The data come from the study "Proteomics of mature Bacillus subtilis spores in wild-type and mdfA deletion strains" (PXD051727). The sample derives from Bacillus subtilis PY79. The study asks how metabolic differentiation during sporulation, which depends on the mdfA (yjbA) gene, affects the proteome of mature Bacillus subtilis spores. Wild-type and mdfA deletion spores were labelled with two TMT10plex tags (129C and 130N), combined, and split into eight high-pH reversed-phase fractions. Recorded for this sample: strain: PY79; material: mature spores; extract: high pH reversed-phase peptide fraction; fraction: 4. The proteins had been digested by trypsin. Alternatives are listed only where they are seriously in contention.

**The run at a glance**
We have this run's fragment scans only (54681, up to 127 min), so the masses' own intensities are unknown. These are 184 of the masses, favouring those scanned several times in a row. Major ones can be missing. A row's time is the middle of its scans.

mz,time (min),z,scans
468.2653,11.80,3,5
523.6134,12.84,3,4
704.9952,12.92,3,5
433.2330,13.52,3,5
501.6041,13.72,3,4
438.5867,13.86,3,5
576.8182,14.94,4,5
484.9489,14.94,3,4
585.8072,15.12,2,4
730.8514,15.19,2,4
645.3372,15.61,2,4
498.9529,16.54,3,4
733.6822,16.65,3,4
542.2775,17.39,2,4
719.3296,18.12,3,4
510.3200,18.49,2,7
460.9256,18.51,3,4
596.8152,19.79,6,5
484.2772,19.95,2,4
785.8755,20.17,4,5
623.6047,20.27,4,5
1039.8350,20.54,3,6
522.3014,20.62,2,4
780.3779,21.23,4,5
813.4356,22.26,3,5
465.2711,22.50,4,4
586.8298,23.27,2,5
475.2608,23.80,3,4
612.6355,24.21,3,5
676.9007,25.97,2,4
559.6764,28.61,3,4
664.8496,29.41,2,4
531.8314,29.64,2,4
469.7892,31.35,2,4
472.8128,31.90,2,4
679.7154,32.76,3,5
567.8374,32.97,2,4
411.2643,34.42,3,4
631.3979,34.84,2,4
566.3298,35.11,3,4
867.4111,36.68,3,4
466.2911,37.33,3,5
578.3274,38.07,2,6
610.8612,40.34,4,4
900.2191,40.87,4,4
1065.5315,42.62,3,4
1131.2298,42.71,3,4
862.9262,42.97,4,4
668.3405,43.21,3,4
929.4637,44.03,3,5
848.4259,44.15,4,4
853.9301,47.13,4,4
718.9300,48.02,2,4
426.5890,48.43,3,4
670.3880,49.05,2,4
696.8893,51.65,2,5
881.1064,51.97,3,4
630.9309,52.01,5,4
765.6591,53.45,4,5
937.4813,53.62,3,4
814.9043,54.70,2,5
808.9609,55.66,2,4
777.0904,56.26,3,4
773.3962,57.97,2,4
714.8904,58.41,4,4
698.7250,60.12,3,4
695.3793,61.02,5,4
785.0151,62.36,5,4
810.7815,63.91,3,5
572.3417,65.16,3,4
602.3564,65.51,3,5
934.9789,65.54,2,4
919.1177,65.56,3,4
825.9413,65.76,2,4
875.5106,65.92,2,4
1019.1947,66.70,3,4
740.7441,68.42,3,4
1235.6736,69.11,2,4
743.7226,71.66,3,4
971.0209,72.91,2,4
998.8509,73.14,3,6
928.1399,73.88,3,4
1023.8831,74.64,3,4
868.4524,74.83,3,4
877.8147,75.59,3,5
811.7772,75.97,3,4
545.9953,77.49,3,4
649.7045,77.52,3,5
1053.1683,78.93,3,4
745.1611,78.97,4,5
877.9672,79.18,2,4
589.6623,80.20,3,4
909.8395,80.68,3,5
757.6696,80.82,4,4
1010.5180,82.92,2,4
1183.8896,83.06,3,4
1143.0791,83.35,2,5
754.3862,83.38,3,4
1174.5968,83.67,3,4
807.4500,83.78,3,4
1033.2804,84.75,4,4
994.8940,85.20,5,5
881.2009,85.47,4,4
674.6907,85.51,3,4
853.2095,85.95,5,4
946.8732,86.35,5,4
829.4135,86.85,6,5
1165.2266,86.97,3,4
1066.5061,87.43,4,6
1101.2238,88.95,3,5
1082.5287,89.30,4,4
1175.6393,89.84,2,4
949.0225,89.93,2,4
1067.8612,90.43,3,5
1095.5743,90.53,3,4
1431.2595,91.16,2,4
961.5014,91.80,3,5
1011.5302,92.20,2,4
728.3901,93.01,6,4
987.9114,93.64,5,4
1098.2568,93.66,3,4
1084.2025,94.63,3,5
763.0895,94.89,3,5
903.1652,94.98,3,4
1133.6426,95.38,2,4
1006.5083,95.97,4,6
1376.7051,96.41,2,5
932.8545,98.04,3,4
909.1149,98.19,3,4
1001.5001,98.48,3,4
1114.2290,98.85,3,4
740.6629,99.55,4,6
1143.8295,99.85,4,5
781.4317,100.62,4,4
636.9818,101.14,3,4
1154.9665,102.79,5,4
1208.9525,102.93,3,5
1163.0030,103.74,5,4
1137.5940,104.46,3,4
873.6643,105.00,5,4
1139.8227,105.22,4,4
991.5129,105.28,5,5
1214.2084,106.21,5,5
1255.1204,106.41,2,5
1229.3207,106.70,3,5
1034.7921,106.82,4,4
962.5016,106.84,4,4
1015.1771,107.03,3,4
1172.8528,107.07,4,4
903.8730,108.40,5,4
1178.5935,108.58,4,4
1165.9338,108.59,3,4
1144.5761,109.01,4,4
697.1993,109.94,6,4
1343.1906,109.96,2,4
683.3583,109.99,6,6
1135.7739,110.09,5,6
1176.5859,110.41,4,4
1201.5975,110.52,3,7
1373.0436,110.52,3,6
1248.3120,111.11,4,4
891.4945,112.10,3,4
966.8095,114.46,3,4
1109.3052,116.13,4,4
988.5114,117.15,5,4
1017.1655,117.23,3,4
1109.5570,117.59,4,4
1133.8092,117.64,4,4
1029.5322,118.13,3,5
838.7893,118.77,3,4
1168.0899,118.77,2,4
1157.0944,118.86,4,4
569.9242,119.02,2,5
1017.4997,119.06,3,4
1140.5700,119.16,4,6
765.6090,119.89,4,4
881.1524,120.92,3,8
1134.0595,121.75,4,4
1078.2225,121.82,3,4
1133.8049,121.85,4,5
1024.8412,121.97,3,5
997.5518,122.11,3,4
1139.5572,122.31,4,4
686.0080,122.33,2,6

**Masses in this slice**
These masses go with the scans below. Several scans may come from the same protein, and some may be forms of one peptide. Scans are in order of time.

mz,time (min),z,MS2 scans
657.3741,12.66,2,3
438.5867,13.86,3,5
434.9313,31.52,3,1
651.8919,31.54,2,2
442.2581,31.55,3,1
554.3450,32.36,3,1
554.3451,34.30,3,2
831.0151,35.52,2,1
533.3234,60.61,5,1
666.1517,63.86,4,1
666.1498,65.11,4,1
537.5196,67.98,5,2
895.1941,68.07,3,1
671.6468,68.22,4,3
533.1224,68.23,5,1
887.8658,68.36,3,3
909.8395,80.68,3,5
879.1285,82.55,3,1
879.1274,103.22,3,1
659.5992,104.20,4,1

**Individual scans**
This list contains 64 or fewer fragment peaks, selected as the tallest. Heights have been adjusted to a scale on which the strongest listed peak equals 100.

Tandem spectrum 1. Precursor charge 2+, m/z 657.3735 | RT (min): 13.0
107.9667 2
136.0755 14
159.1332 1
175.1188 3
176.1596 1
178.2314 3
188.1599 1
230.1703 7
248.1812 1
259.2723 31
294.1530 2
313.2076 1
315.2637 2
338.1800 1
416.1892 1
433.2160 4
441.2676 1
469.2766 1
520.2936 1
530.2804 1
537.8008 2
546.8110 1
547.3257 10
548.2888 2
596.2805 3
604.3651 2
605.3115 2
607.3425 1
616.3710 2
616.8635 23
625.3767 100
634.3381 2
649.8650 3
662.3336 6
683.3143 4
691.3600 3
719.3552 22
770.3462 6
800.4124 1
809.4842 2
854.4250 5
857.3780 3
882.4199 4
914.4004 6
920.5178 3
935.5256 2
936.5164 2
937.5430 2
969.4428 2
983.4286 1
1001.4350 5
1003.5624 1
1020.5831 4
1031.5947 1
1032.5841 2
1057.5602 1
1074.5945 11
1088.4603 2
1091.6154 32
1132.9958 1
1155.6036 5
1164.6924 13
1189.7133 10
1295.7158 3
Peak assignments: 175.1188 = y1 +R | 809.4842 = y5 | 937.5430 = y6 +Q | 469.2766 = y6^2 | 920.5178 = y6-NH3 | 441.2676 = b2-CH4SO | 625.3767 = parent-CH4SO^2 | 136.0755 = Y immonium | 230.1703 = whole tag
Candidates, best first:
* [TMT6plex]-M[Oxidation]QGYGK[TMT6plex]R, 0.90
Protein: Probable spore germination lipoprotein YhcN (yhcN, P54598)
Likely co-fragmented peptide: [TMT6plex]-GSSSGGGYSSGSSSYGSGGR/3 at m/z 657.29, with 433.2160 = y5 | 548.2888 = b4 | 596.2805 = y6 | 605.3115 = b5 | 662.3336 = b6 | 683.3143 = y7 | 719.3552 = b7 | 770.3462 = y8 | 857.3780 = y9 | 882.4199 = b8 | 914.4004 = y10 | 969.4428 = b9 | 1001.4350 = y11 | 1088.4603 = y12

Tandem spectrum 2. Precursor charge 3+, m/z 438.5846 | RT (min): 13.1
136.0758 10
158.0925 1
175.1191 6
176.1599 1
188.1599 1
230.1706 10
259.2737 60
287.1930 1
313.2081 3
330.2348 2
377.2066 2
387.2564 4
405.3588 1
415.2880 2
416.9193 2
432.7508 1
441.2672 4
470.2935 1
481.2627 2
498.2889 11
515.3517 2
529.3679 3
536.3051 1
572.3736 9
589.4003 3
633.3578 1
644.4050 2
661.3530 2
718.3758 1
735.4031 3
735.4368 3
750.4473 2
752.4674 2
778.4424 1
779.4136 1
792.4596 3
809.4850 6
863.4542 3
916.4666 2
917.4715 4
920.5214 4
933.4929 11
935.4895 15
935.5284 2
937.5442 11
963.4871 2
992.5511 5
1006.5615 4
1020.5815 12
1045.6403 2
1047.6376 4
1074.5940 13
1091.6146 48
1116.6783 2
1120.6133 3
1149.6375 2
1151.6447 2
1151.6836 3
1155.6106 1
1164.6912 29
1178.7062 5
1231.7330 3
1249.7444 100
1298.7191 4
Same neutral mass as scan 1, in a different charge state and at about the same time. The peaks in common include scan 1's y1, y5 and y6.
Peak assignments: 175.1191 = y1 +R | 589.4003 = y3 +GK[TMT6plex] | 752.4674 = y4 +Y | 809.4850 = y5 +G | 937.5442 = y6 +Q | 377.2066 = b1 +[TMT6plex]-M[Oxidation] | 158.0925 = y1-NH3 | 515.3517 = y2-NH3 | 572.3736 = y3-NH3 | 735.4368 = y4-NH3 | 792.4596 = y5-NH3 | 920.5214 = y6-NH3 | 441.2672 = b2-CH4SO | 498.2889 = b3-CH4SO | 661.3530 = b4-CH4SO | 718.3758 = b5-CH4SO | 136.0758 = Y immonium | 230.1706 = whole tag
Candidates, best first:
* [TMT6plex]-M[Oxidation]QGYGK[TMT6plex]R, 0.90
Protein: Probable spore germination lipoprotein YhcN (yhcN, P54598)

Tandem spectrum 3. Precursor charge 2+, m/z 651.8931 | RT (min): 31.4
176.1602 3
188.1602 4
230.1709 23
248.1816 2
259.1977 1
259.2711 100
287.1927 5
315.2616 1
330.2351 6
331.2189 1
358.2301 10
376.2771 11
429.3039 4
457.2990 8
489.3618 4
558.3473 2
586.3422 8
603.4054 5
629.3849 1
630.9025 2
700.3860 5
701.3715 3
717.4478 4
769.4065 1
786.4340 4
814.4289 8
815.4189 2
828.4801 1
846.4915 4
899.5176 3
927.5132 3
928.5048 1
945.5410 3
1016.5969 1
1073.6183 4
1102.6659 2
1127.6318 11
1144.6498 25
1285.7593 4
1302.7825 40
Peak assignments: 376.2771 = y1 +K[TMT6plex] | 489.3618 = y2 +L | 603.4054 = y3 +N | 717.4478 = y4 +N | 846.4915 = y5 +E | 1016.5969 = y7 +AV | 287.1927 = b1 +[TMT6plex]-G | 358.2301 = b2 +A | 457.2990 = b3 +V | 586.3422 = b4 +E | 700.3860 = b5 +N | 814.4289 = b6 +N | 927.5132 = b7 +L | 828.4801 = y5-H2O | 259.1977 = a1 | 330.2351 = a2 | 429.3039 = a3 | 558.3473 = a4 | 786.4340 = a6 | 899.5176 = a7 | 1302.7825 = parent | 230.1709 = whole tag
Candidates, best first:
* [TMT6plex]-GAVENNLK[TMT6plex], 0.99
Protein: Probable spore germination lipoprotein YhcN (yhcN, P54598)

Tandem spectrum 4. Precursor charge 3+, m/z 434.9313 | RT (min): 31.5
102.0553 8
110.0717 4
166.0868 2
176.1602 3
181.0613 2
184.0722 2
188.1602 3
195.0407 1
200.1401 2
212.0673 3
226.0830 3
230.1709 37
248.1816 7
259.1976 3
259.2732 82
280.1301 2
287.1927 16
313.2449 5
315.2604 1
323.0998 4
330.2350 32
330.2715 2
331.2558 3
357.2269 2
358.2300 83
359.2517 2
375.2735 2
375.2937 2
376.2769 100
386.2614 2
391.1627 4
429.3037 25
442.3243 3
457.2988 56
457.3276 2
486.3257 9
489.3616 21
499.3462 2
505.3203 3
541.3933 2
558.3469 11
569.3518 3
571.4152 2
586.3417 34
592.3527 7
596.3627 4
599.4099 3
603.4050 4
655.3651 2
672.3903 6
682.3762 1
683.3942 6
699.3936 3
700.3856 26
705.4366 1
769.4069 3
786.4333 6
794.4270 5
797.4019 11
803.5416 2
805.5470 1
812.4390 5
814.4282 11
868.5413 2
Same neutral mass as scan 3, at another charge and at about the same time. Recurring here: scan 3's b2, b3, b4, b5, b6, y1, y2 and y3.
Peak assignments: 376.2769 = y1 +K[TMT6plex] | 489.3616 = y2 +L | 603.4050 = y3 +N | 287.1927 = b1 +[TMT6plex]-G | 358.2300 = b2 +A | 457.2988 = b3 +V | 586.3417 = b4 +E | 700.3856 = b5 +N | 814.4282 = b6 +N | 359.2517 = y1-NH3 | 682.3762 = b5-H2O | 797.4019 = b6-NH3 | 259.1976 = a1 | 330.2350 = a2 | 429.3037 = a3 | 558.3469 = a4 | 672.3903 = a5 | 786.4333 = a6 | 102.0553 = E immonium | 230.1709 = whole tag
Candidates, best first:
* [TMT6plex]-GAVENNLK[TMT6plex], 0.99
Protein: Probable spore germination lipoprotein YhcN (yhcN, P54598)

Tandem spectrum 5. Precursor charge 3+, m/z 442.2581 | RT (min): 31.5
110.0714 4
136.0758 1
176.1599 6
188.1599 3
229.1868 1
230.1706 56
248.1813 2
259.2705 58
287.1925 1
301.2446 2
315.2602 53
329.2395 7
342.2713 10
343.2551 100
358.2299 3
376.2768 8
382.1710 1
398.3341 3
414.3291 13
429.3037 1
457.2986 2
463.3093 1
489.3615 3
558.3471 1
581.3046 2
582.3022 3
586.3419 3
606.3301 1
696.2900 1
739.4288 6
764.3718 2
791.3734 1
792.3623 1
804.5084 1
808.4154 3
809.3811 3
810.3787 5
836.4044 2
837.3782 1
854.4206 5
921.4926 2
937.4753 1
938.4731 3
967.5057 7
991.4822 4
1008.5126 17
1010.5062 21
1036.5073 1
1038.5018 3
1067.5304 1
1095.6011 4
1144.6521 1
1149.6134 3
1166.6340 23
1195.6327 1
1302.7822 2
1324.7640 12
Peak assignments: nothing assigned
Candidates, best first: no confident match

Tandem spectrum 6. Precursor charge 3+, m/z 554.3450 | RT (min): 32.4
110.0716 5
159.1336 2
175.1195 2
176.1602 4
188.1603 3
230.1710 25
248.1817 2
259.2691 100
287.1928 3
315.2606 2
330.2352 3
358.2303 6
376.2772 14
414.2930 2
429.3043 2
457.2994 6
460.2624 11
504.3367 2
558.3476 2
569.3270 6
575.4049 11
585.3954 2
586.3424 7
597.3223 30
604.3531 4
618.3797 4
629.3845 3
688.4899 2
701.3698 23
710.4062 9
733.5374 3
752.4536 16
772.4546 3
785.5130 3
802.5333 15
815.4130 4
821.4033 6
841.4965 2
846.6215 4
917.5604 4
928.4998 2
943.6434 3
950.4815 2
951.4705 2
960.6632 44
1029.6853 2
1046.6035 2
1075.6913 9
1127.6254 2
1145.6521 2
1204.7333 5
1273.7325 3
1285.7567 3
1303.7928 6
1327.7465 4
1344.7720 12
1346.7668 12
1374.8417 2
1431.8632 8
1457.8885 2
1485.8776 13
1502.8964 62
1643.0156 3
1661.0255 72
Compared with scan 4, this peptide measures about 358.24 Da heavier. The peaks in common include that scan's b1, b2, b3, b4 and y1.
Peak assignments: 376.2772 = y1 +K[TMT6plex] | 733.5374 = y2 +K[TMT6plex] | 846.6215 = y3 +L | 960.6632 = y4 +N | 1075.6913 = y5 +N[Deamidated] | 1204.7333 = y6 +E | 1303.7928 = y7 +V | 1374.8417 = y8 +A | 287.1928 = b1 +[TMT6plex]-G | 358.2303 = b2 +A | 457.2994 = b3 +V | 586.3424 = b4 +E | 701.3698 = b5 +N[Deamidated] | 815.4130 = b6 +N | 928.4998 = b7 +L | 1285.7567 = b8 +K[TMT6plex] | 943.6434 = y4-NH3 | 330.2352 = a2 | 429.3043 = a3 | 558.3476 = a4 | 1661.0255 = parent | 585.3954 = int. NLK[TMT6plex] | 230.1710 = whole tag
Candidates, best first:
* [TMT6plex]-GAVEN[Deamidated]NLK[TMT6plex]K[TMT6plex], 0.99
Protein: Probable spore germination lipoprotein YhcN (yhcN, P54598)

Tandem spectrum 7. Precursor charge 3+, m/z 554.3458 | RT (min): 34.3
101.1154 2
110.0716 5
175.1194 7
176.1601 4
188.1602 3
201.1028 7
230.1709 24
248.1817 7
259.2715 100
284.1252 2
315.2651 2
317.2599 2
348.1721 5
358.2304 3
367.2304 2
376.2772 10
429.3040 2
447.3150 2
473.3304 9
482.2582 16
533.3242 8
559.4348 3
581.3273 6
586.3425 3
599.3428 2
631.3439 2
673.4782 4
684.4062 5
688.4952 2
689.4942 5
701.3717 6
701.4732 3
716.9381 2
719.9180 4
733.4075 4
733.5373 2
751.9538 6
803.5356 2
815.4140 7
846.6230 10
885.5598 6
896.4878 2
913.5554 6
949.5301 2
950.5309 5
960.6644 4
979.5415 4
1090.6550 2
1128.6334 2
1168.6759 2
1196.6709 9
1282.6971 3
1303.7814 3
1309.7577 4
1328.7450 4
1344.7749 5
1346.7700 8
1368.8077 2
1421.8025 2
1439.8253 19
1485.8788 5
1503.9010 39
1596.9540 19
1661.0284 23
The same precursor as scan 6, but 2 min later. Recurring here: that scan's b2, b4, b5, b6, y1, y2, y3 and y4.
Peak assignments: 376.2772 = y1 +K[TMT6plex] | 733.5373 = y2 +K[TMT6plex] | 846.6230 = y3 +L | 960.6644 = y4 +N | 358.2304 = b2 +[TMT6plex]-GA | 586.3425 = b4 +VE | 701.3717 = b5 +N[Deamidated] | 815.4140 = b6 +N | 429.3040 = a3 | 1661.0284 = parent | 230.1709 = whole tag
Candidates, best first:
* [TMT6plex]-GAVEN[Deamidated]NLK[TMT6plex]K[TMT6plex], 0.90
Protein: Probable spore germination lipoprotein YhcN (yhcN, P54598)

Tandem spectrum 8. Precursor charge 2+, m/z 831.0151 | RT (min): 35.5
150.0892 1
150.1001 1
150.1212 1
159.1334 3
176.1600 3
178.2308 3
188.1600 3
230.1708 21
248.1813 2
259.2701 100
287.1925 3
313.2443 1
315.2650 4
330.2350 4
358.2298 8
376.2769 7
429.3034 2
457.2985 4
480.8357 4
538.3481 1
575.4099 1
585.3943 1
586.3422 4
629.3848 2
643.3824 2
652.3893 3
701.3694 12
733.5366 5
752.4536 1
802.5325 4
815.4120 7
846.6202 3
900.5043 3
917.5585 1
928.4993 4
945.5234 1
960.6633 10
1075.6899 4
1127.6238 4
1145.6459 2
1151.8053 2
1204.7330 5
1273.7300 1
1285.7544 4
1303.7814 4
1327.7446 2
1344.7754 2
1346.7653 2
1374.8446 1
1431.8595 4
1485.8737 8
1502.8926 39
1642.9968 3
Same neutral mass as scan 7, in a different charge state. The peaks in common include that scan's b2, b4, b5, b6, y1, y2, y3 and y4.
Peak assignments: 376.2769 = y1 +K[TMT6plex] | 733.5366 = y2 +K[TMT6plex] | 846.6202 = y3 +L | 960.6633 = y4 +N | 480.8357 = y4^2 | 1075.6899 = y5 +N[Deamidated] | 538.3481 = y5^2 | 1204.7330 = y6 +E | 1374.8446 = y8 +AV | 287.1925 = b1 +[TMT6plex]-G | 358.2298 = b2 +A | 457.2985 = b3 +V | 586.3422 = b4 +E | 701.3694 = b5 +N[Deamidated] | 815.4120 = b6 +N | 928.4993 = b7 +L | 1285.7544 = b8 +K[TMT6plex] | 643.3824 = b8^2 | 330.2350 = a2 | 429.3034 = a3 | 900.5043 = a7 | 585.3943 = int. NLK[TMT6plex] | 230.1708 = whole tag
Candidates, best first:
* [TMT6plex]-GAVEN[Deamidated]NLK[TMT6plex]K[TMT6plex], 0.99
Protein: Probable spore germination lipoprotein YhcN (yhcN, P54598)

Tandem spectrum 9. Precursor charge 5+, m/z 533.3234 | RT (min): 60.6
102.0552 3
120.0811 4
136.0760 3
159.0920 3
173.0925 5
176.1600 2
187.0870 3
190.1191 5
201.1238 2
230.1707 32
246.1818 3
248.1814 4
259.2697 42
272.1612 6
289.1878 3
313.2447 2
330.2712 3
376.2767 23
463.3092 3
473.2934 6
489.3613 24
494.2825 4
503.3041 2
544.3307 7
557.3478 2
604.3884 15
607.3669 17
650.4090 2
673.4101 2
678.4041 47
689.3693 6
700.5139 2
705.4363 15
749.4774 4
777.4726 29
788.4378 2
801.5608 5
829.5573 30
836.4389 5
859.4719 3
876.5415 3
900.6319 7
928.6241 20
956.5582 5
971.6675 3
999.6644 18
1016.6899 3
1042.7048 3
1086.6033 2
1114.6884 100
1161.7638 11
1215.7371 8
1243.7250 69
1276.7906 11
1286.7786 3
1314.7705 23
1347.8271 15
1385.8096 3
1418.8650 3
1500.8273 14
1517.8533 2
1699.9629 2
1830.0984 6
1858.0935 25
Peak assignments: 376.2767 = y1 +K[TMT6plex] | 489.3613 = y2 +L | 604.3884 = y3 +D | 705.4363 = y4 +T | 1161.7638 = y6 +K[TMT6plex]V | 1276.7906 = y7 +D | 1347.8271 = y8 +A | 1418.8650 = y9 +A | 700.5139 = b2 +[TMT6plex]-K[TMT6plex]L | 829.5573 = b3 +E | 928.6241 = b4 +V | 999.6644 = b5 +A | 1114.6884 = b6 +D | 1243.7250 = b7 +E | 1314.7705 = b8 +A | 1385.8096 = b9 +A | 1500.8273 = b10 +D | 1858.0935 = b11 +K[TMT6plex] | 801.5608 = a3 | 900.6319 = a4 | 971.6675 = a5 | 1215.7371 = a7 | 1286.7786 = a8 | 1830.0984 = a11 | 201.1238 = int. VT | 473.2934 = int. DK[TMT6plex] | 544.3307 = int. ADK[TMT6plex] | 673.4101 = int. DK[TMT6plex]VT | 102.0552 = E immonium | 230.1707 = whole tag
Candidates, best first:
* [TMT6plex]-K[TMT6plex]LEVADEAADK[TMT6plex]VTDLK[TMT6plex] as its M+1 isotope, 0.99
Protein: Probable spore germination lipoprotein YhcN (yhcN, P54598)

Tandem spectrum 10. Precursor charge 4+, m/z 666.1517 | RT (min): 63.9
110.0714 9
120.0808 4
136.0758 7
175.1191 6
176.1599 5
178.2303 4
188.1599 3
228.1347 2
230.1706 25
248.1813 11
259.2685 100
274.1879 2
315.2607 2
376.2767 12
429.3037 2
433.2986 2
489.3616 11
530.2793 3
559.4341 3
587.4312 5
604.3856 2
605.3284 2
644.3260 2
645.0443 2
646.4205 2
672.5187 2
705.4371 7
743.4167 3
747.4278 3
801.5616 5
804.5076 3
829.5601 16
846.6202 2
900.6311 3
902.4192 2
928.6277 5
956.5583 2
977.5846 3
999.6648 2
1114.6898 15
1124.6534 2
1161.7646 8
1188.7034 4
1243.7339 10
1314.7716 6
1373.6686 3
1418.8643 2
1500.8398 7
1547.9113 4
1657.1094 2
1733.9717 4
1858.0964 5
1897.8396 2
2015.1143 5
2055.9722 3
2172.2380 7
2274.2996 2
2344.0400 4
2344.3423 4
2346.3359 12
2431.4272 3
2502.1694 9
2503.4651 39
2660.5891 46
Peak assignments: 376.2767 = y1 +K[TMT6plex] | 489.3616 = y2 +L | 604.3856 = y3 +D | 705.4371 = y4 +T | 804.5076 = y5 +V | 1161.7646 = y6 +K[TMT6plex] | 1418.8643 = y9 +AAD | 1547.9113 = y10 +E | 1733.9717 = y12 +AD | 587.4312 = b1 +[TMT6plex]-K[TMT6plex] | 829.5601 = b3 +LE | 928.6277 = b4 +V | 999.6648 = b5 +A | 1114.6898 = b6 +D | 1243.7339 = b7 +E | 1314.7716 = b8 +A | 1500.8398 = b10 +AD | 1858.0964 = b11 +K[TMT6plex] | 559.4341 = a1 | 672.5187 = a2 | 801.5616 = a3 | 900.6311 = a4 | 230.1706 = whole tag
Candidates, best first:
* [TMT6plex]-K[TMT6plex]LEVADEAADK[TMT6plex]VTDLK[TMT6plex], 0.99
Protein: Probable spore germination lipoprotein YhcN (yhcN, P54598)

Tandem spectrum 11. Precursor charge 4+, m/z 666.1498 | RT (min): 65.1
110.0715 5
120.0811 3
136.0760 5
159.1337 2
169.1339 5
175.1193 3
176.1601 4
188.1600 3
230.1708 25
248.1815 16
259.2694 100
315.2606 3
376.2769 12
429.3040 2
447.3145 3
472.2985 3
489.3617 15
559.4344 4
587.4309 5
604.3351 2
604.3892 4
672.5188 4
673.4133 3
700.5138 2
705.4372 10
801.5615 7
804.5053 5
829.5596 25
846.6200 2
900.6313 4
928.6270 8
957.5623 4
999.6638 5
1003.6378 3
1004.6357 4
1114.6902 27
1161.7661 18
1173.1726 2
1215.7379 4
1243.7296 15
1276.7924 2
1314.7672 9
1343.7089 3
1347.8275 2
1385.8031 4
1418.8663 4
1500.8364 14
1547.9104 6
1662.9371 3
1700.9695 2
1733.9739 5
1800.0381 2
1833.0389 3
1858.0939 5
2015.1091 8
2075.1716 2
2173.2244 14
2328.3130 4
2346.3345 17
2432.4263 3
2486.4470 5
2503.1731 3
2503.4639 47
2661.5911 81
The same precursor as scan 10. Recurring here: scan 10's y2, y3, y4, y5, y6, y9, y10 and y12.
Peak assignments: 376.2769 = y1 +K[TMT6plex] | 489.3617 = y2 +L | 604.3892 = y3 +D | 705.4372 = y4 +T | 804.5053 = y5 +V | 1161.7661 = y6 +K[TMT6plex] | 1276.7924 = y7 +D | 1347.8275 = y8 +A | 1418.8663 = y9 +A | 1547.9104 = y10 +E | 1662.9371 = y11 +D | 1733.9739 = y12 +A | 1833.0389 = y13 +V | 2075.1716 = y15 +LE | 587.4309 = b1 +[TMT6plex]-K[TMT6plex] | 700.5138 = b2 +L | 829.5596 = b3 +E | 928.6270 = b4 +V | 999.6638 = b5 +A | 1114.6902 = b6 +D | 1243.7296 = b7 +E | 1314.7672 = b8 +A | 1385.8031 = b9 +A | 1500.8364 = b10 +D | 1858.0939 = b11 +K[TMT6plex] | 2173.2244 = b14 +VTD | 559.4344 = a1 | 672.5188 = a2 | 801.5615 = a3 | 900.6313 = a4 | 1215.7379 = a7 | 2661.5911 = parent | 673.4133 = int. DK[TMT6plex]VT | 230.1708 = whole tag
Candidates, best first:
* [TMT6plex]-K[TMT6plex]LEVADEAADK[TMT6plex]VTDLK[TMT6plex], 0.99
Protein: Probable spore germination lipoprotein YhcN (yhcN, P54598)

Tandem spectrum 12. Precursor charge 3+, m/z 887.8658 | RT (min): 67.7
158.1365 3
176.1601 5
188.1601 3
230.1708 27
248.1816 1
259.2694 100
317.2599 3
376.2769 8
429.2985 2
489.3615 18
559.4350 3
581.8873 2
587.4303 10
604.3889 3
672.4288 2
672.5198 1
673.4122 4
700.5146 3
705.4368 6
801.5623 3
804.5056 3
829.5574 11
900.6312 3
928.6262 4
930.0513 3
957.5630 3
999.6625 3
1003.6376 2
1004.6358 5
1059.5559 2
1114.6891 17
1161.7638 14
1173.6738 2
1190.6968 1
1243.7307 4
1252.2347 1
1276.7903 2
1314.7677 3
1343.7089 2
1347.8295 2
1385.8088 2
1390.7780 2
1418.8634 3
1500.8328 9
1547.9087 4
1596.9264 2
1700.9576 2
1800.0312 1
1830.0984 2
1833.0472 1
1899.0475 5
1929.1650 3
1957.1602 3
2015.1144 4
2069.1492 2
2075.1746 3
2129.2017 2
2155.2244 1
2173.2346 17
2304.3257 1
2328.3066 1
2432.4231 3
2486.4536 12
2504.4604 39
Same neutral mass as scan 10, in a different charge state, but 4 min later. The peaks in common include scan 10's y1, y2, y3, y4, y5, y6, y9 and y10.
Peak assignments: 376.2769 = y1 +K[TMT6plex] | 489.3615 = y2 +L | 604.3889 = y3 +D | 705.4368 = y4 +T | 804.5056 = y5 +V | 1161.7638 = y6 +K[TMT6plex] | 1276.7903 = y7 +D | 1347.8295 = y8 +A | 1418.8634 = y9 +A | 1547.9087 = y10 +E | 1833.0472 = y13 +VAD | 2075.1746 = y15 +LE | 587.4303 = b1 +[TMT6plex]-K[TMT6plex] | 700.5146 = b2 +L | 829.5574 = b3 +E | 928.6262 = b4 +V | 999.6625 = b5 +A | 1114.6891 = b6 +D | 1243.7307 = b7 +E | 1314.7677 = b8 +A | 1385.8088 = b9 +A | 1500.8328 = b10 +D | 1957.1602 = b12 +K[TMT6plex]V | 2173.2346 = b14 +TD | 2155.2244 = b14-H2O | 559.4350 = a1 | 672.5198 = a2 | 801.5623 = a3 | 900.6312 = a4 | 1929.1650 = a12 | 673.4122 = int. DK[TMT6plex]VT | 230.1708 = whole tag
Candidates, best first:
* [TMT6plex]-K[TMT6plex]LEVADEAADK[TMT6plex]VTDLK[TMT6plex], 0.99
Protein: Probable spore germination lipoprotein YhcN (yhcN, P54598)

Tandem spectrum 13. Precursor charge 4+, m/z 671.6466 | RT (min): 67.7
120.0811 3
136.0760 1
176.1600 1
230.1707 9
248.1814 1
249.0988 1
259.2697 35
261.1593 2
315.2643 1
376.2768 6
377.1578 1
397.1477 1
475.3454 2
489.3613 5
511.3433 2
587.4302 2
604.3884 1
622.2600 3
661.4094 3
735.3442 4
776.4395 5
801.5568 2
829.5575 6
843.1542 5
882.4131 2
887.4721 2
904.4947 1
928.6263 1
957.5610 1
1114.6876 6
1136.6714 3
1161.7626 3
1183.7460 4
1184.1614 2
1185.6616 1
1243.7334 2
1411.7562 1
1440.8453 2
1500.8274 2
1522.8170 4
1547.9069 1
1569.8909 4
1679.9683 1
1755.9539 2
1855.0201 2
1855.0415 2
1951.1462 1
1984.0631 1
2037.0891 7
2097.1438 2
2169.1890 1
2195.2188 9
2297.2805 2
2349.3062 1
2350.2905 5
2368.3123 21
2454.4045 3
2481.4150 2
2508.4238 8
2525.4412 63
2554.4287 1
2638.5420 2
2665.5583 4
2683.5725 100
Relative to scan 10, this peptide measures about 21.98 Da heavier. Recurring here: that scan's b3, b4, b6, b7, y1, y2, y3 and y6. Moved by the same mass: scan 10's b10 to 1522.8170, y9 to 1440.8453, y10 to 1569.8909, y12 to 1755.9539.
Peak assignments: 376.2768 = y1 +K[TMT6plex] | 489.3613 = y2 +L | 604.3884 = y3 +D | 1161.7626 = y6 +K[TMT6plex]VT | 1440.8453 = y9 +AAD[Cation:Na] | 1569.8909 = y10 +E | 1755.9539 = y12 +AD | 1855.0201 = y13 +V | 1984.0631 = y14 +E | 2097.1438 = y15 +L | 587.4302 = b1 +[TMT6plex]-K[TMT6plex] | 829.5575 = b3 +LE | 928.6263 = b4 +V | 1114.6876 = b6 +AD | 1243.7334 = b7 +E | 1522.8170 = b10 +AAD[Cation:Na] | 2195.2188 = b14 | 776.4395 = y10-H2O^2 | 801.5568 = a3 | 2683.5725 = parent | 230.1707 = whole tag
Candidates, best first:
* [TMT6plex]-K[TMT6plex]LEVADEAADK[TMT6plex]VTDLK[TMT6plex], carrying a sodium ion in place of a proton (+21.982 Da) at an undetermined site, 0.90
Protein: Probable spore germination lipoprotein YhcN (yhcN, P54598)

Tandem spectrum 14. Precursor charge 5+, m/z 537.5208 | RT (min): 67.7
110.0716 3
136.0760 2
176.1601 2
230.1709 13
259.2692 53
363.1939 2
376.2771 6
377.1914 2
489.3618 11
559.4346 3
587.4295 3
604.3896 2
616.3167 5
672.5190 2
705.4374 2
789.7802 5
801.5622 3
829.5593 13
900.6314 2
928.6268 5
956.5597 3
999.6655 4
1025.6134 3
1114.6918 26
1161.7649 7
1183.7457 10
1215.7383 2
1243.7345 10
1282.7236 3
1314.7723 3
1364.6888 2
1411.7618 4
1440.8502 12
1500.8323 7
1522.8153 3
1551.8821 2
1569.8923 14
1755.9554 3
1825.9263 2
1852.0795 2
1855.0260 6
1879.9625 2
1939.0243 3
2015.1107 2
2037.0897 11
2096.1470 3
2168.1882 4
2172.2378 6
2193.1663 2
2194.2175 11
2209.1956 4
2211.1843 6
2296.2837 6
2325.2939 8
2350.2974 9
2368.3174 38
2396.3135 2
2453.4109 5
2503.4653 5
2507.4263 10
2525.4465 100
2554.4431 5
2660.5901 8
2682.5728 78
The same neutral mass as scan 13, in a different charge state and at about the same time. Recurring here: that scan's y1, y2, y3, y6, y9, y10, y12 and y13.
Peak assignments: 376.2771 = y1 +K[TMT6plex] | 489.3618 = y2 +L | 604.3896 = y3 +D | 705.4374 = y4 +T | 1161.7649 = y6 +K[TMT6plex]V | 1440.8502 = y9 +AAD[Cation:Na] | 1569.8923 = y10 +E | 1755.9554 = y12 +AD | 1855.0260 = y13 +V | 587.4295 = b1 +[TMT6plex]-K[TMT6plex] | 829.5593 = b3 +LE | 928.6268 = b4 +V | 999.6655 = b5 +A | 1114.6918 = b6 +D | 1243.7345 = b7 +E | 1314.7723 = b8 +A | 1522.8153 = b10 +AD[Cation:Na] | 1551.8821 = y10-H2O | 559.4346 = a1 | 672.5190 = a2 | 801.5622 = a3 | 900.6314 = a4 | 1215.7383 = a7 | 230.1709 = whole tag
Candidates, best first:
* [TMT6plex]-K[TMT6plex]LEVADEAADK[TMT6plex]VTDLK[TMT6plex] + a sodium ion in place of a proton (+21.982 Da) (site open), 0.90
Protein: Probable spore germination lipoprotein YhcN (yhcN, P54598)

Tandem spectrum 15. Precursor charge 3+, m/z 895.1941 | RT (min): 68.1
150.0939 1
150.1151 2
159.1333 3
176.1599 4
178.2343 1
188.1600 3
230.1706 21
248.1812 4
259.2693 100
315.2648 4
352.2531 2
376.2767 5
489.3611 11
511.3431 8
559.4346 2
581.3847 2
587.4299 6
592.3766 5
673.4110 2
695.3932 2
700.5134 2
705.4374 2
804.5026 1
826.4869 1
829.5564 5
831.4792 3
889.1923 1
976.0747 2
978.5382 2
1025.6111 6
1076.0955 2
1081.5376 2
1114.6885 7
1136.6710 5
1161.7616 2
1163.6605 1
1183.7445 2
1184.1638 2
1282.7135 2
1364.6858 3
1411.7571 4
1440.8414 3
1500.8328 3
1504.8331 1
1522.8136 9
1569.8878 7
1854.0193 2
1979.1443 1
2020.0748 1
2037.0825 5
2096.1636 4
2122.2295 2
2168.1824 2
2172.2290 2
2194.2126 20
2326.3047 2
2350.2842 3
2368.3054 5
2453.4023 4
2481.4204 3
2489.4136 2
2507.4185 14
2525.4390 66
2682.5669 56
Peak assignments: nothing assigned
Candidates, best first: not identified

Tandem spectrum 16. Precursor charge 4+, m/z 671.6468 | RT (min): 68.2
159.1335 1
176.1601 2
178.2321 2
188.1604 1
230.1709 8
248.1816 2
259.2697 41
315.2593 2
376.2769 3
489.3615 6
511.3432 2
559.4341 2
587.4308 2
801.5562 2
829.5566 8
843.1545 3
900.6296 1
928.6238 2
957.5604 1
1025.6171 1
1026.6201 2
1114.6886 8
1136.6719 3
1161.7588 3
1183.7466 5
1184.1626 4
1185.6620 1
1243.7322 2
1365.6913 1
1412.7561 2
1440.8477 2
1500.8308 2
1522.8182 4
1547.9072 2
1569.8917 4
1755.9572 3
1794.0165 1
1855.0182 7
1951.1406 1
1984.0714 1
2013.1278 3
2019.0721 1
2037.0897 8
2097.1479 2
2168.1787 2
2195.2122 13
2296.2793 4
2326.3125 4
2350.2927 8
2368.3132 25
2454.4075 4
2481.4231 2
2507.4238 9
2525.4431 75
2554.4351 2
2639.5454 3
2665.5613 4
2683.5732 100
The same precursor as scan 13. Recurring here: scan 13's y2, y6, y9, y10, y12, y13, y14 and y15.
Peak assignments: 376.2769 = y1 +K[TMT6plex] | 489.3615 = y2 +L | 1161.7588 = y6 | 1440.8477 = y9 +AAD[Cation:Na] | 1569.8917 = y10 +E | 1755.9572 = y12 +AD | 1855.0182 = y13 +V | 1984.0714 = y14 +E | 2097.1479 = y15 +L | 587.4308 = b1 +[TMT6plex]-K[TMT6plex] | 829.5566 = b3 +LE | 928.6238 = b4 +V | 1114.6886 = b6 +AD | 1243.7322 = b7 +E | 1522.8182 = b10 +AAD[Cation:Na] | 2195.2122 = b14 | 559.4341 = a1 | 801.5562 = a3 | 900.6296 = a4 | 2683.5732 = parent | 230.1709 = whole tag
Candidates, best first:
* [TMT6plex]-K[TMT6plex]LEVADEAADK[TMT6plex]VTDLK[TMT6plex] + a sodium ion in place of a proton (+21.982 Da) (site open), 0.90
Protein: Probable spore germination lipoprotein YhcN (yhcN, P54598)

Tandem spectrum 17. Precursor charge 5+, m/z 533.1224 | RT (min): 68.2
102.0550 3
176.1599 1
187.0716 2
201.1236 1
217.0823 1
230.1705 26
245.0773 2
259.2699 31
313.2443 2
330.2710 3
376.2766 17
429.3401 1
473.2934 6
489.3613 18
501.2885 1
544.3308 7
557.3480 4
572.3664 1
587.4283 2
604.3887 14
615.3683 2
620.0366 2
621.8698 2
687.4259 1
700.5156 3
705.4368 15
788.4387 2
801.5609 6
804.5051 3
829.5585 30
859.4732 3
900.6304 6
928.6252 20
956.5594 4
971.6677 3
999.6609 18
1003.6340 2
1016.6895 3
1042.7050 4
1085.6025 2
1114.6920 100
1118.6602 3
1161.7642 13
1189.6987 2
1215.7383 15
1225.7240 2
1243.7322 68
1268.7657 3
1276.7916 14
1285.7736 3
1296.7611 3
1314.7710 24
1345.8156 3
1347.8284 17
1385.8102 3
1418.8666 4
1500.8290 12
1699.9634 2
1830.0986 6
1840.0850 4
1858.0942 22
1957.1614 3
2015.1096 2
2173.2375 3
Same neutral mass as scan 12, in a different charge state. The peaks in common include that scan's y2, y3, y4, y5, y6, y7, y8 and y9.
Peak assignments: 376.2766 = y1 +K[TMT6plex] | 489.3613 = y2 +L | 604.3887 = y3 +D | 705.4368 = y4 +T | 804.5051 = y5 +V | 1161.7642 = y6 +K[TMT6plex] | 1276.7916 = y7 +D | 1347.8284 = y8 +A | 1418.8666 = y9 +A | 587.4283 = b1 +[TMT6plex]-K[TMT6plex] | 700.5156 = b2 +L | 829.5585 = b3 +E | 928.6252 = b4 +V | 999.6609 = b5 +A | 1114.6920 = b6 +D | 1243.7322 = b7 +E | 1314.7710 = b8 +A | 1385.8102 = b9 +A | 1500.8290 = b10 +D | 1858.0942 = b11 +K[TMT6plex] | 620.0366 = b11^3 | 1957.1614 = b12 +V | 2173.2375 = b14 +TD | 687.4259 = y4-H2O | 1225.7240 = b7-H2O | 1296.7611 = b8-H2O | 1840.0850 = b11-H2O | 801.5609 = a3 | 900.6304 = a4 | 971.6677 = a5 | 1215.7383 = a7 | 1830.0986 = a11 | 187.0716 = int. AD | 201.1236 = int. VT | 217.0823 = int. TD | 245.0773 = int. DE | 473.2934 = int. DK[TMT6plex] | 544.3308 = int. ADK[TMT6plex] | 572.3664 = int. DK[TMT6plex]V | 615.3683 = int. AADK[TMT6plex] | 102.0550 = E immonium | 230.1705 = whole tag
Candidates, best first:
* [TMT6plex]-K[TMT6plex]LEVADEAADK[TMT6plex]VTDLK[TMT6plex], 0.99
Protein: Probable spore germination lipoprotein YhcN (yhcN, P54598)

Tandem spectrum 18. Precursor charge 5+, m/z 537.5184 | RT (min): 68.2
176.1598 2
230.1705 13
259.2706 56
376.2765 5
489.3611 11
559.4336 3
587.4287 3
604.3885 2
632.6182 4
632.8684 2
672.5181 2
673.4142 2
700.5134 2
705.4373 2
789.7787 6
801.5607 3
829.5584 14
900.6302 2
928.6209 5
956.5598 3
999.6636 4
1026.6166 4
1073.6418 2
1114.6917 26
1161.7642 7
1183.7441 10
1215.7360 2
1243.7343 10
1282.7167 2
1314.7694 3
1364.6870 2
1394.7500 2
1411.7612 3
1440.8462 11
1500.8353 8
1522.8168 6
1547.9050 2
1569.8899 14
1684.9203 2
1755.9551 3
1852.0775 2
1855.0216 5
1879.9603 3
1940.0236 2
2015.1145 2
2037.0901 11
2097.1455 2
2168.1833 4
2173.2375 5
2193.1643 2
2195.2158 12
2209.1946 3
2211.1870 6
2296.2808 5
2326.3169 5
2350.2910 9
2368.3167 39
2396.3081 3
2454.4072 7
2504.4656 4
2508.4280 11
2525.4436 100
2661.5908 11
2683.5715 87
The same neutral mass as scan 13, at another charge. The peaks in common include scan 13's y2, y3, y6, y9, y10, y12, y13 and y15.
Peak assignments: 376.2765 = y1 +K[TMT6plex] | 489.3611 = y2 +L | 604.3885 = y3 +D | 705.4373 = y4 +T | 1161.7642 = y6 +K[TMT6plex]V | 1440.8462 = y9 +AAD[Cation:Na] | 1569.8899 = y10 +E | 1684.9203 = y11 +D | 1755.9551 = y12 +A | 1855.0216 = y13 +V | 2097.1455 = y15 +LE | 587.4287 = b1 +[TMT6plex]-K[TMT6plex] | 700.5134 = b2 +L | 829.5584 = b3 +E | 928.6209 = b4 +V | 999.6636 = b5 +A | 1114.6917 = b6 +D | 1243.7343 = b7 +E | 1314.7694 = b8 +A | 1522.8168 = b10 +AD[Cation:Na] | 2195.2158 = b14 | 559.4336 = a1 | 672.5181 = a2 | 801.5607 = a3 | 900.6302 = a4 | 1215.7360 = a7 | 2683.5715 = parent | 673.4142 = int. K[TMT6plex]VTD | 230.1705 = whole tag
Candidates, best first:
* [TMT6plex]-K[TMT6plex]LEVADEAADK[TMT6plex]VTDLK[TMT6plex] with a sodium ion in place of a proton (+21.982 Da) (unlocalised), 0.90
Protein: Probable spore germination lipoprotein YhcN (yhcN, P54598)

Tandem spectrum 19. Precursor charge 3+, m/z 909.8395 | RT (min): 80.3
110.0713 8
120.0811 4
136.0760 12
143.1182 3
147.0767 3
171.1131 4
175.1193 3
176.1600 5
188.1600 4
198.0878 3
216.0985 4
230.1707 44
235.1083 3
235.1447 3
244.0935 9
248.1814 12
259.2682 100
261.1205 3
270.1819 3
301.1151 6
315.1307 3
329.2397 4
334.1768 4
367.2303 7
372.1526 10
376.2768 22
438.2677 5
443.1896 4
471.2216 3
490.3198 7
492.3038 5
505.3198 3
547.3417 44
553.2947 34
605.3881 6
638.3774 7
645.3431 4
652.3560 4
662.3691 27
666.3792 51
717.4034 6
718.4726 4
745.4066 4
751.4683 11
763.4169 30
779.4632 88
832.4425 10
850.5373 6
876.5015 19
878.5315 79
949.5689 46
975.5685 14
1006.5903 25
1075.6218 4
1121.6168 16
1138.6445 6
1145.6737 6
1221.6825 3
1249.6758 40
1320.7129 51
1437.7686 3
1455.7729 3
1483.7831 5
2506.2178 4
Peak assignments: 376.2768 = y1 +K[TMT6plex] | 490.3198 = y2 +N | 547.3417 = y3 +G | 662.3691 = y4 +N[Deamidated] | 763.4169 = y5 +T | 876.5015 = y6 +L | 975.5685 = y7 +V | 1145.6737 = y9 +AV | 367.2303 = b1 +[TMT6plex]-H | 438.2677 = b2 +A | 553.2947 = b3 +D | 666.3792 = b4 +I | 779.4632 = b5 +I | 878.5315 = b6 +V | 949.5689 = b7 +A | 1006.5903 = b8 +G | 1121.6168 = b9 +N[Deamidated] | 1249.6758 = b10 +Q | 1320.7129 = b11 +A | 1483.7831 = b12 +Y | 645.3431 = y4-NH3 | 745.4066 = y5-H2O | 751.4683 = a5 | 850.5373 = a6 | 1221.6825 = a10 | 143.1182 = int. VA-CO | 171.1131 = int. VA | 216.0985 = int. N[Deamidated]Q-CO | 235.1083 = int. AY | 244.0935 = int. N[Deamidated]Q | 270.1819 = int. VAV | 301.1151 = int. GN[Deamidated]Q | 315.1307 = int. N[Deamidated]QA | 334.1768 = int. AYV | 372.1526 = int. AGN[Deamidated]Q | 110.0713 = H immonium | 136.0760 = Y immonium | 230.1707 = whole tag
Candidates, best first:
* [TMT6plex]-HADIIVAGN[Deamidated]QAYVAVVLTN[Deamidated]GNK[TMT6plex], 0.98
Protein: Probable spore germination lipoprotein YhcN (yhcN, P54598)

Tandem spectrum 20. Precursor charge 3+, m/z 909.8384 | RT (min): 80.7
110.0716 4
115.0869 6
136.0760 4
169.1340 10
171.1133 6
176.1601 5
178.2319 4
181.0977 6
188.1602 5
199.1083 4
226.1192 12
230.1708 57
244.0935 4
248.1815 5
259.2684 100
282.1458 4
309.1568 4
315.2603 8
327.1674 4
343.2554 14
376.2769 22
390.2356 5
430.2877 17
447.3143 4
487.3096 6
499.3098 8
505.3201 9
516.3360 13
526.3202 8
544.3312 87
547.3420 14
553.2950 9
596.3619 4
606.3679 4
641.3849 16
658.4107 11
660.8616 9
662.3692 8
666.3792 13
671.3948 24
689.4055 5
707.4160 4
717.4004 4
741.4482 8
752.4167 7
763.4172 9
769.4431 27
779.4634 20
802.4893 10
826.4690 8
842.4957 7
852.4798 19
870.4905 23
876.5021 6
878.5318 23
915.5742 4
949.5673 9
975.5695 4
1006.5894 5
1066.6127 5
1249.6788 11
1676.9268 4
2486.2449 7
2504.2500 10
Same precursor as scan 19 and at about the same time. Recurring here: scan 19's b8, b10, y1, y3, y4, y5, y6 and y7.
Peak assignments: 376.2769 = y1 +K[TMT6plex] | 547.3420 = y3 +GN | 662.3692 = y4 +N[Deamidated] | 763.4172 = y5 +T | 876.5021 = y6 +L | 975.5695 = y7 +V | 553.2950 = b3 +[TMT6plex]-HAD | 666.3792 = b4 +I | 779.4634 = b5 +I | 390.2356 = b5^2 | 878.5318 = b6 +V | 949.5673 = b7 +A | 1006.5894 = b8 +G | 1249.6788 = b10 +N[Deamidated]Q | 660.8616 = b11^2 +A | 244.0935 = int. AGN[Deamidated] | 110.0716 = H immonium | 136.0760 = Y immonium | 230.1708 = whole tag
Candidates, best first:
* [TMT6plex]-HADIIVAGN[Deamidated]QAYVAVVLTN[Deamidated]GNK[TMT6plex], 0.65
* [TMT6plex]-HADIIVAGNQ[Deamidated]AYVAVVLTN[Deamidated]GNK[TMT6plex], 0.30
The site of the modification is ambiguous.
Protein: Probable spore germination lipoprotein YhcN (yhcN, P54598)

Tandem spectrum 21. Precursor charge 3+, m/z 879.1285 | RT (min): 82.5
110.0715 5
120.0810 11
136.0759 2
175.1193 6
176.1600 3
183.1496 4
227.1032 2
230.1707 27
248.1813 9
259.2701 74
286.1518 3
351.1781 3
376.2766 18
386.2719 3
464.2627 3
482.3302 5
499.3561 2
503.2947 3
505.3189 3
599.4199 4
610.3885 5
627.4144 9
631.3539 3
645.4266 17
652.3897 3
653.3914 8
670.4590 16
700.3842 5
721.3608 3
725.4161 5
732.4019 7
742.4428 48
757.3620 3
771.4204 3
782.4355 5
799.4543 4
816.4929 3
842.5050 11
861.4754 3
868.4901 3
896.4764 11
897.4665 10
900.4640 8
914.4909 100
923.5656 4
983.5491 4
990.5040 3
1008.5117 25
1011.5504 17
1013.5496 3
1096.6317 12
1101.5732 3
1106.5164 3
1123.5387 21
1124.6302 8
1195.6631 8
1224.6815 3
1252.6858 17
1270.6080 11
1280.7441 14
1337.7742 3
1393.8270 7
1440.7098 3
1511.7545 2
Peak assignments: 175.1193 = y1 +R | 503.2947 = y4 +TVQ | 631.3539 = y5 +Q | 732.4019 = y6 +T | 1008.5117 = y8 +EF | 1123.5387 = y9 +D | 1270.6080 = y10 +F | 1440.7098 = y12 +GL | 1511.7545 = y13 +A | 386.2719 = b1 +[TMT6plex]-R | 499.3561 = b2 +I | 627.4144 = b3 +Q | 742.4428 = b4 +N[Deamidated] | 914.4909 = b6 +GD | 1011.5504 = b7 +P | 1124.6302 = b8 +I | 1195.6631 = b9 +A | 1252.6858 = b10 +G | 286.1518 = y2-NH3 | 990.5040 = y8-H2O | 1106.5164 = y9-NH3 | 482.3302 = b2-NH3 | 610.3885 = b3-NH3 | 725.4161 = b4-NH3 | 782.4355 = b5-NH3 | 896.4764 = b6-H2O | 897.4665 = b6-NH3 | 599.4199 = a3 | 983.5491 = a7 | 1096.6317 = a8 | 120.0810 = F immonium | 230.1707 = whole tag
Candidates, best first:
* [TMT6plex]-RIQN[Deamidated]GDPIAGLFDEFTQTVQR, 0.99
Protein: Probable spore germination lipoprotein YhcN (yhcN, P54598)

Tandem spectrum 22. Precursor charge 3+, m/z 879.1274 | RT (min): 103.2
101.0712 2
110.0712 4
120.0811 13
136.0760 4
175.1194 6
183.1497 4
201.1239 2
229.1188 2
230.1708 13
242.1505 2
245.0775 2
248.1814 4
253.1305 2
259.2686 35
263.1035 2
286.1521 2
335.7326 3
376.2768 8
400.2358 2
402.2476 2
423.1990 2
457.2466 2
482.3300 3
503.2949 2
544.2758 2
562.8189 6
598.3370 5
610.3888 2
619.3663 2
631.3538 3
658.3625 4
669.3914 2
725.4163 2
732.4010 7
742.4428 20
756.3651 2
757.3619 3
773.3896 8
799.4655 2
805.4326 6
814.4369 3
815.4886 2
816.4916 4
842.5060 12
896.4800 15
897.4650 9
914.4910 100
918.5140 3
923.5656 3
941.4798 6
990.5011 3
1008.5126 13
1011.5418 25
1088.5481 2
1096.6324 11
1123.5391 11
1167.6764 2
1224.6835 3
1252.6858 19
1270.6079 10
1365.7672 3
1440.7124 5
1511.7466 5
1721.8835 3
The same precursor as scan 21, but 21 min later. The peaks in common include that scan's y4, y5, y6, y8, y9, y10, y12 and y13.
Peak assignments: 175.1194 = y1 +R | 402.2476 = y3 +VQ | 503.2949 = y4 +T | 631.3538 = y5 +Q | 732.4010 = y6 +T | 1008.5126 = y8 +EF | 1123.5391 = y9 +D | 1270.6079 = y10 +F | 1440.7124 = y12 +GL | 1511.7466 = y13 +A | 1721.8835 = y15 +PI | 742.4428 = b4 | 799.4655 = b5 +G | 400.2358 = b5^2 | 914.4910 = b6 +D | 1011.5418 = b7 +P | 562.8189 = b8^2 +I | 598.3370 = b9^2 +A | 1252.6858 = b10 +G | 1365.7672 = b11 +L | 814.4369 = b13^2 +FD | 286.1521 = y2-NH3 | 990.5011 = y8-H2O | 482.3300 = b2-NH3 | 610.3888 = b3-NH3 | 725.4163 = b4-NH3 | 896.4800 = b6-H2O | 897.4650 = b6-NH3 | 805.4326 = b13-H2O^2 | 1224.6835 = a10 | 201.1239 = int. TV | 242.1505 = int. IQ | 245.0775 = int. DE | 263.1035 = int. FD | 101.0712 = Q immonium | 120.0811 = F immonium | 230.1708 = whole tag
Candidates, best first:
* [TMT6plex]-RIQN[Deamidated]GDPIAGLFDEFTQTVQR, 0.98
Protein: Probable spore germination lipoprotein YhcN (yhcN, P54598)

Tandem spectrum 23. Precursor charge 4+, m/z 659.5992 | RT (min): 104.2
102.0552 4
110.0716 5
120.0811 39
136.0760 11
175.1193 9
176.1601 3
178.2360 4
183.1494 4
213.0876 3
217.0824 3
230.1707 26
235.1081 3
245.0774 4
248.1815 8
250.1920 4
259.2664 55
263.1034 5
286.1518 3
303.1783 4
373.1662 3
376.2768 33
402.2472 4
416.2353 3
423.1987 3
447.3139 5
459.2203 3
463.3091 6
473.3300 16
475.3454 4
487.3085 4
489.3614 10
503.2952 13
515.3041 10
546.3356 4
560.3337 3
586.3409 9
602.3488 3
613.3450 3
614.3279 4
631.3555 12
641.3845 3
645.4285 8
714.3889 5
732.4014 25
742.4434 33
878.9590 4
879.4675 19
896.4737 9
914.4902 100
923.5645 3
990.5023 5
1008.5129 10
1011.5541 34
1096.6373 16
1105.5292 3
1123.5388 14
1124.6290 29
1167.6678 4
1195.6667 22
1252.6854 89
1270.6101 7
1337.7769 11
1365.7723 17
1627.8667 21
The same neutral mass as scan 21, in a different charge state, but 22 min later. Recurring here: scan 21's b10, y1, y4, y5, y6, y8, y9 and y10.
Peak assignments: 175.1193 = y1 +R | 303.1783 = y2 +Q | 402.2472 = y3 +V | 503.2952 = y4 +T | 631.3555 = y5 +Q | 732.4014 = y6 +T | 879.4675 = y7 +F | 1008.5129 = y8 +E | 1123.5388 = y9 +D | 1270.6101 = y10 +F | 742.4434 = b4 | 914.4902 = b6 +GD | 1011.5541 = b7 +P | 1124.6290 = b8 +I | 1195.6667 = b9 +A | 1252.6854 = b10 +G | 1365.7723 = b11 +L | 1627.8667 = b13 +FD | 878.9590 = b14^2 +E | 286.1518 = y2-NH3 | 613.3450 = y5-H2O | 614.3279 = y5-NH3 | 714.3889 = y6-H2O | 990.5023 = y8-H2O | 1105.5292 = y9-H2O | 896.4737 = b6-H2O | 1096.6373 = a8 | 1167.6678 = a9 | 1337.7769 = a11 | 213.0876 = int. DP | 217.0824 = int. DE-CO | 235.1081 = int. FD-CO | 245.0774 = int. DE | 263.1034 = int. FD | 102.0552 = E immonium | 120.0811 = F immonium | 230.1707 = whole tag
Candidates, best first:
* [TMT6plex]-RIQN[Deamidated]GDPIAGLFDEFTQTVQR, 0.95
Protein: Probable spore germination lipoprotein YhcN (yhcN, P54598)

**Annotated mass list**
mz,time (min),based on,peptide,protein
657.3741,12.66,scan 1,[TMT6plex]-M[Oxidation]QGYGK[TMT6plex]R,yhcN
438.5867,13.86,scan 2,[TMT6plex]-M[Oxidation]QGYGK[TMT6plex]R,yhcN
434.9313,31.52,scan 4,[TMT6plex]-GAVENNLK[TMT6plex],yhcN
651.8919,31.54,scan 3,[TMT6plex]-GAVENNLK[TMT6plex],yhcN
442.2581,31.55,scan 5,unlabelled,-
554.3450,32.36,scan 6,[TMT6plex]-GAVEN[Deamidated]NLK[TMT6plex]K[TMT6plex],yhcN
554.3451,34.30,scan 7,[TMT6plex]-GAVEN[Deamidated]NLK[TMT6plex]K[TMT6plex],yhcN
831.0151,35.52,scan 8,[TMT6plex]-GAVEN[Deamidated]NLK[TMT6plex]K[TMT6plex],yhcN
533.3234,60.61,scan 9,[TMT6plex]-K[TMT6plex]LEVADEAADK[TMT6plex]VTDLK[TMT6plex] as its M+1 isotope,yhcN
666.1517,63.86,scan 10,[TMT6plex]-K[TMT6plex]LEVADEAADK[TMT6plex]VTDLK[TMT6plex],yhcN
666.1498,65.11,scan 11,[TMT6plex]-K[TMT6plex]LEVADEAADK[TMT6plex]VTDLK[TMT6plex],yhcN
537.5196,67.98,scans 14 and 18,[TMT6plex]-K[TMT6plex]LEVADEAADK[TMT6plex]VTDLK[TMT6plex] with a sodium ion in place of a proton (+21.982 Da); the site is not settled,yhcN
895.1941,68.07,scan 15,unlabelled,-
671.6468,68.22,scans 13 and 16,[TMT6plex]-K[TMT6plex]LEVADEAADK[TMT6plex]VTDLK[TMT6plex] with a sodium ion in place of a proton (+21.982 Da); the site is not settled,yhcN
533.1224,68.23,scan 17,[TMT6plex]-K[TMT6plex]LEVADEAADK[TMT6plex]VTDLK[TMT6plex],yhcN
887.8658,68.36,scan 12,[TMT6plex]-K[TMT6plex]LEVADEAADK[TMT6plex]VTDLK[TMT6plex],yhcN
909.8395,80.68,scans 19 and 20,[TMT6plex]-HADIIVAGN[Deamidated]QAYVAVVLTN[Deamidated]GNK[TMT6plex],yhcN
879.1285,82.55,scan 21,[TMT6plex]-RIQN[Deamidated]GDPIAGLFDEFTQTVQR,yhcN
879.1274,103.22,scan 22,[TMT6plex]-RIQN[Deamidated]GDPIAGLFDEFTQTVQR,yhcN
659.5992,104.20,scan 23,[TMT6plex]-RIQN[Deamidated]GDPIAGLFDEFTQTVQR,yhcN

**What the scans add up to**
- Scans 1, 2, 3, 4, 6, 7, 8, 9, 10, 11, 12, 13, 14, 16, 17, 18, 19, 20, 21, 22 and 23: 6 peptides of Probable spore germination lipoprotein YhcN (yhcN, P54598). These scans cover residues 80-95, 99-129 and 157-183 of its 189 residues.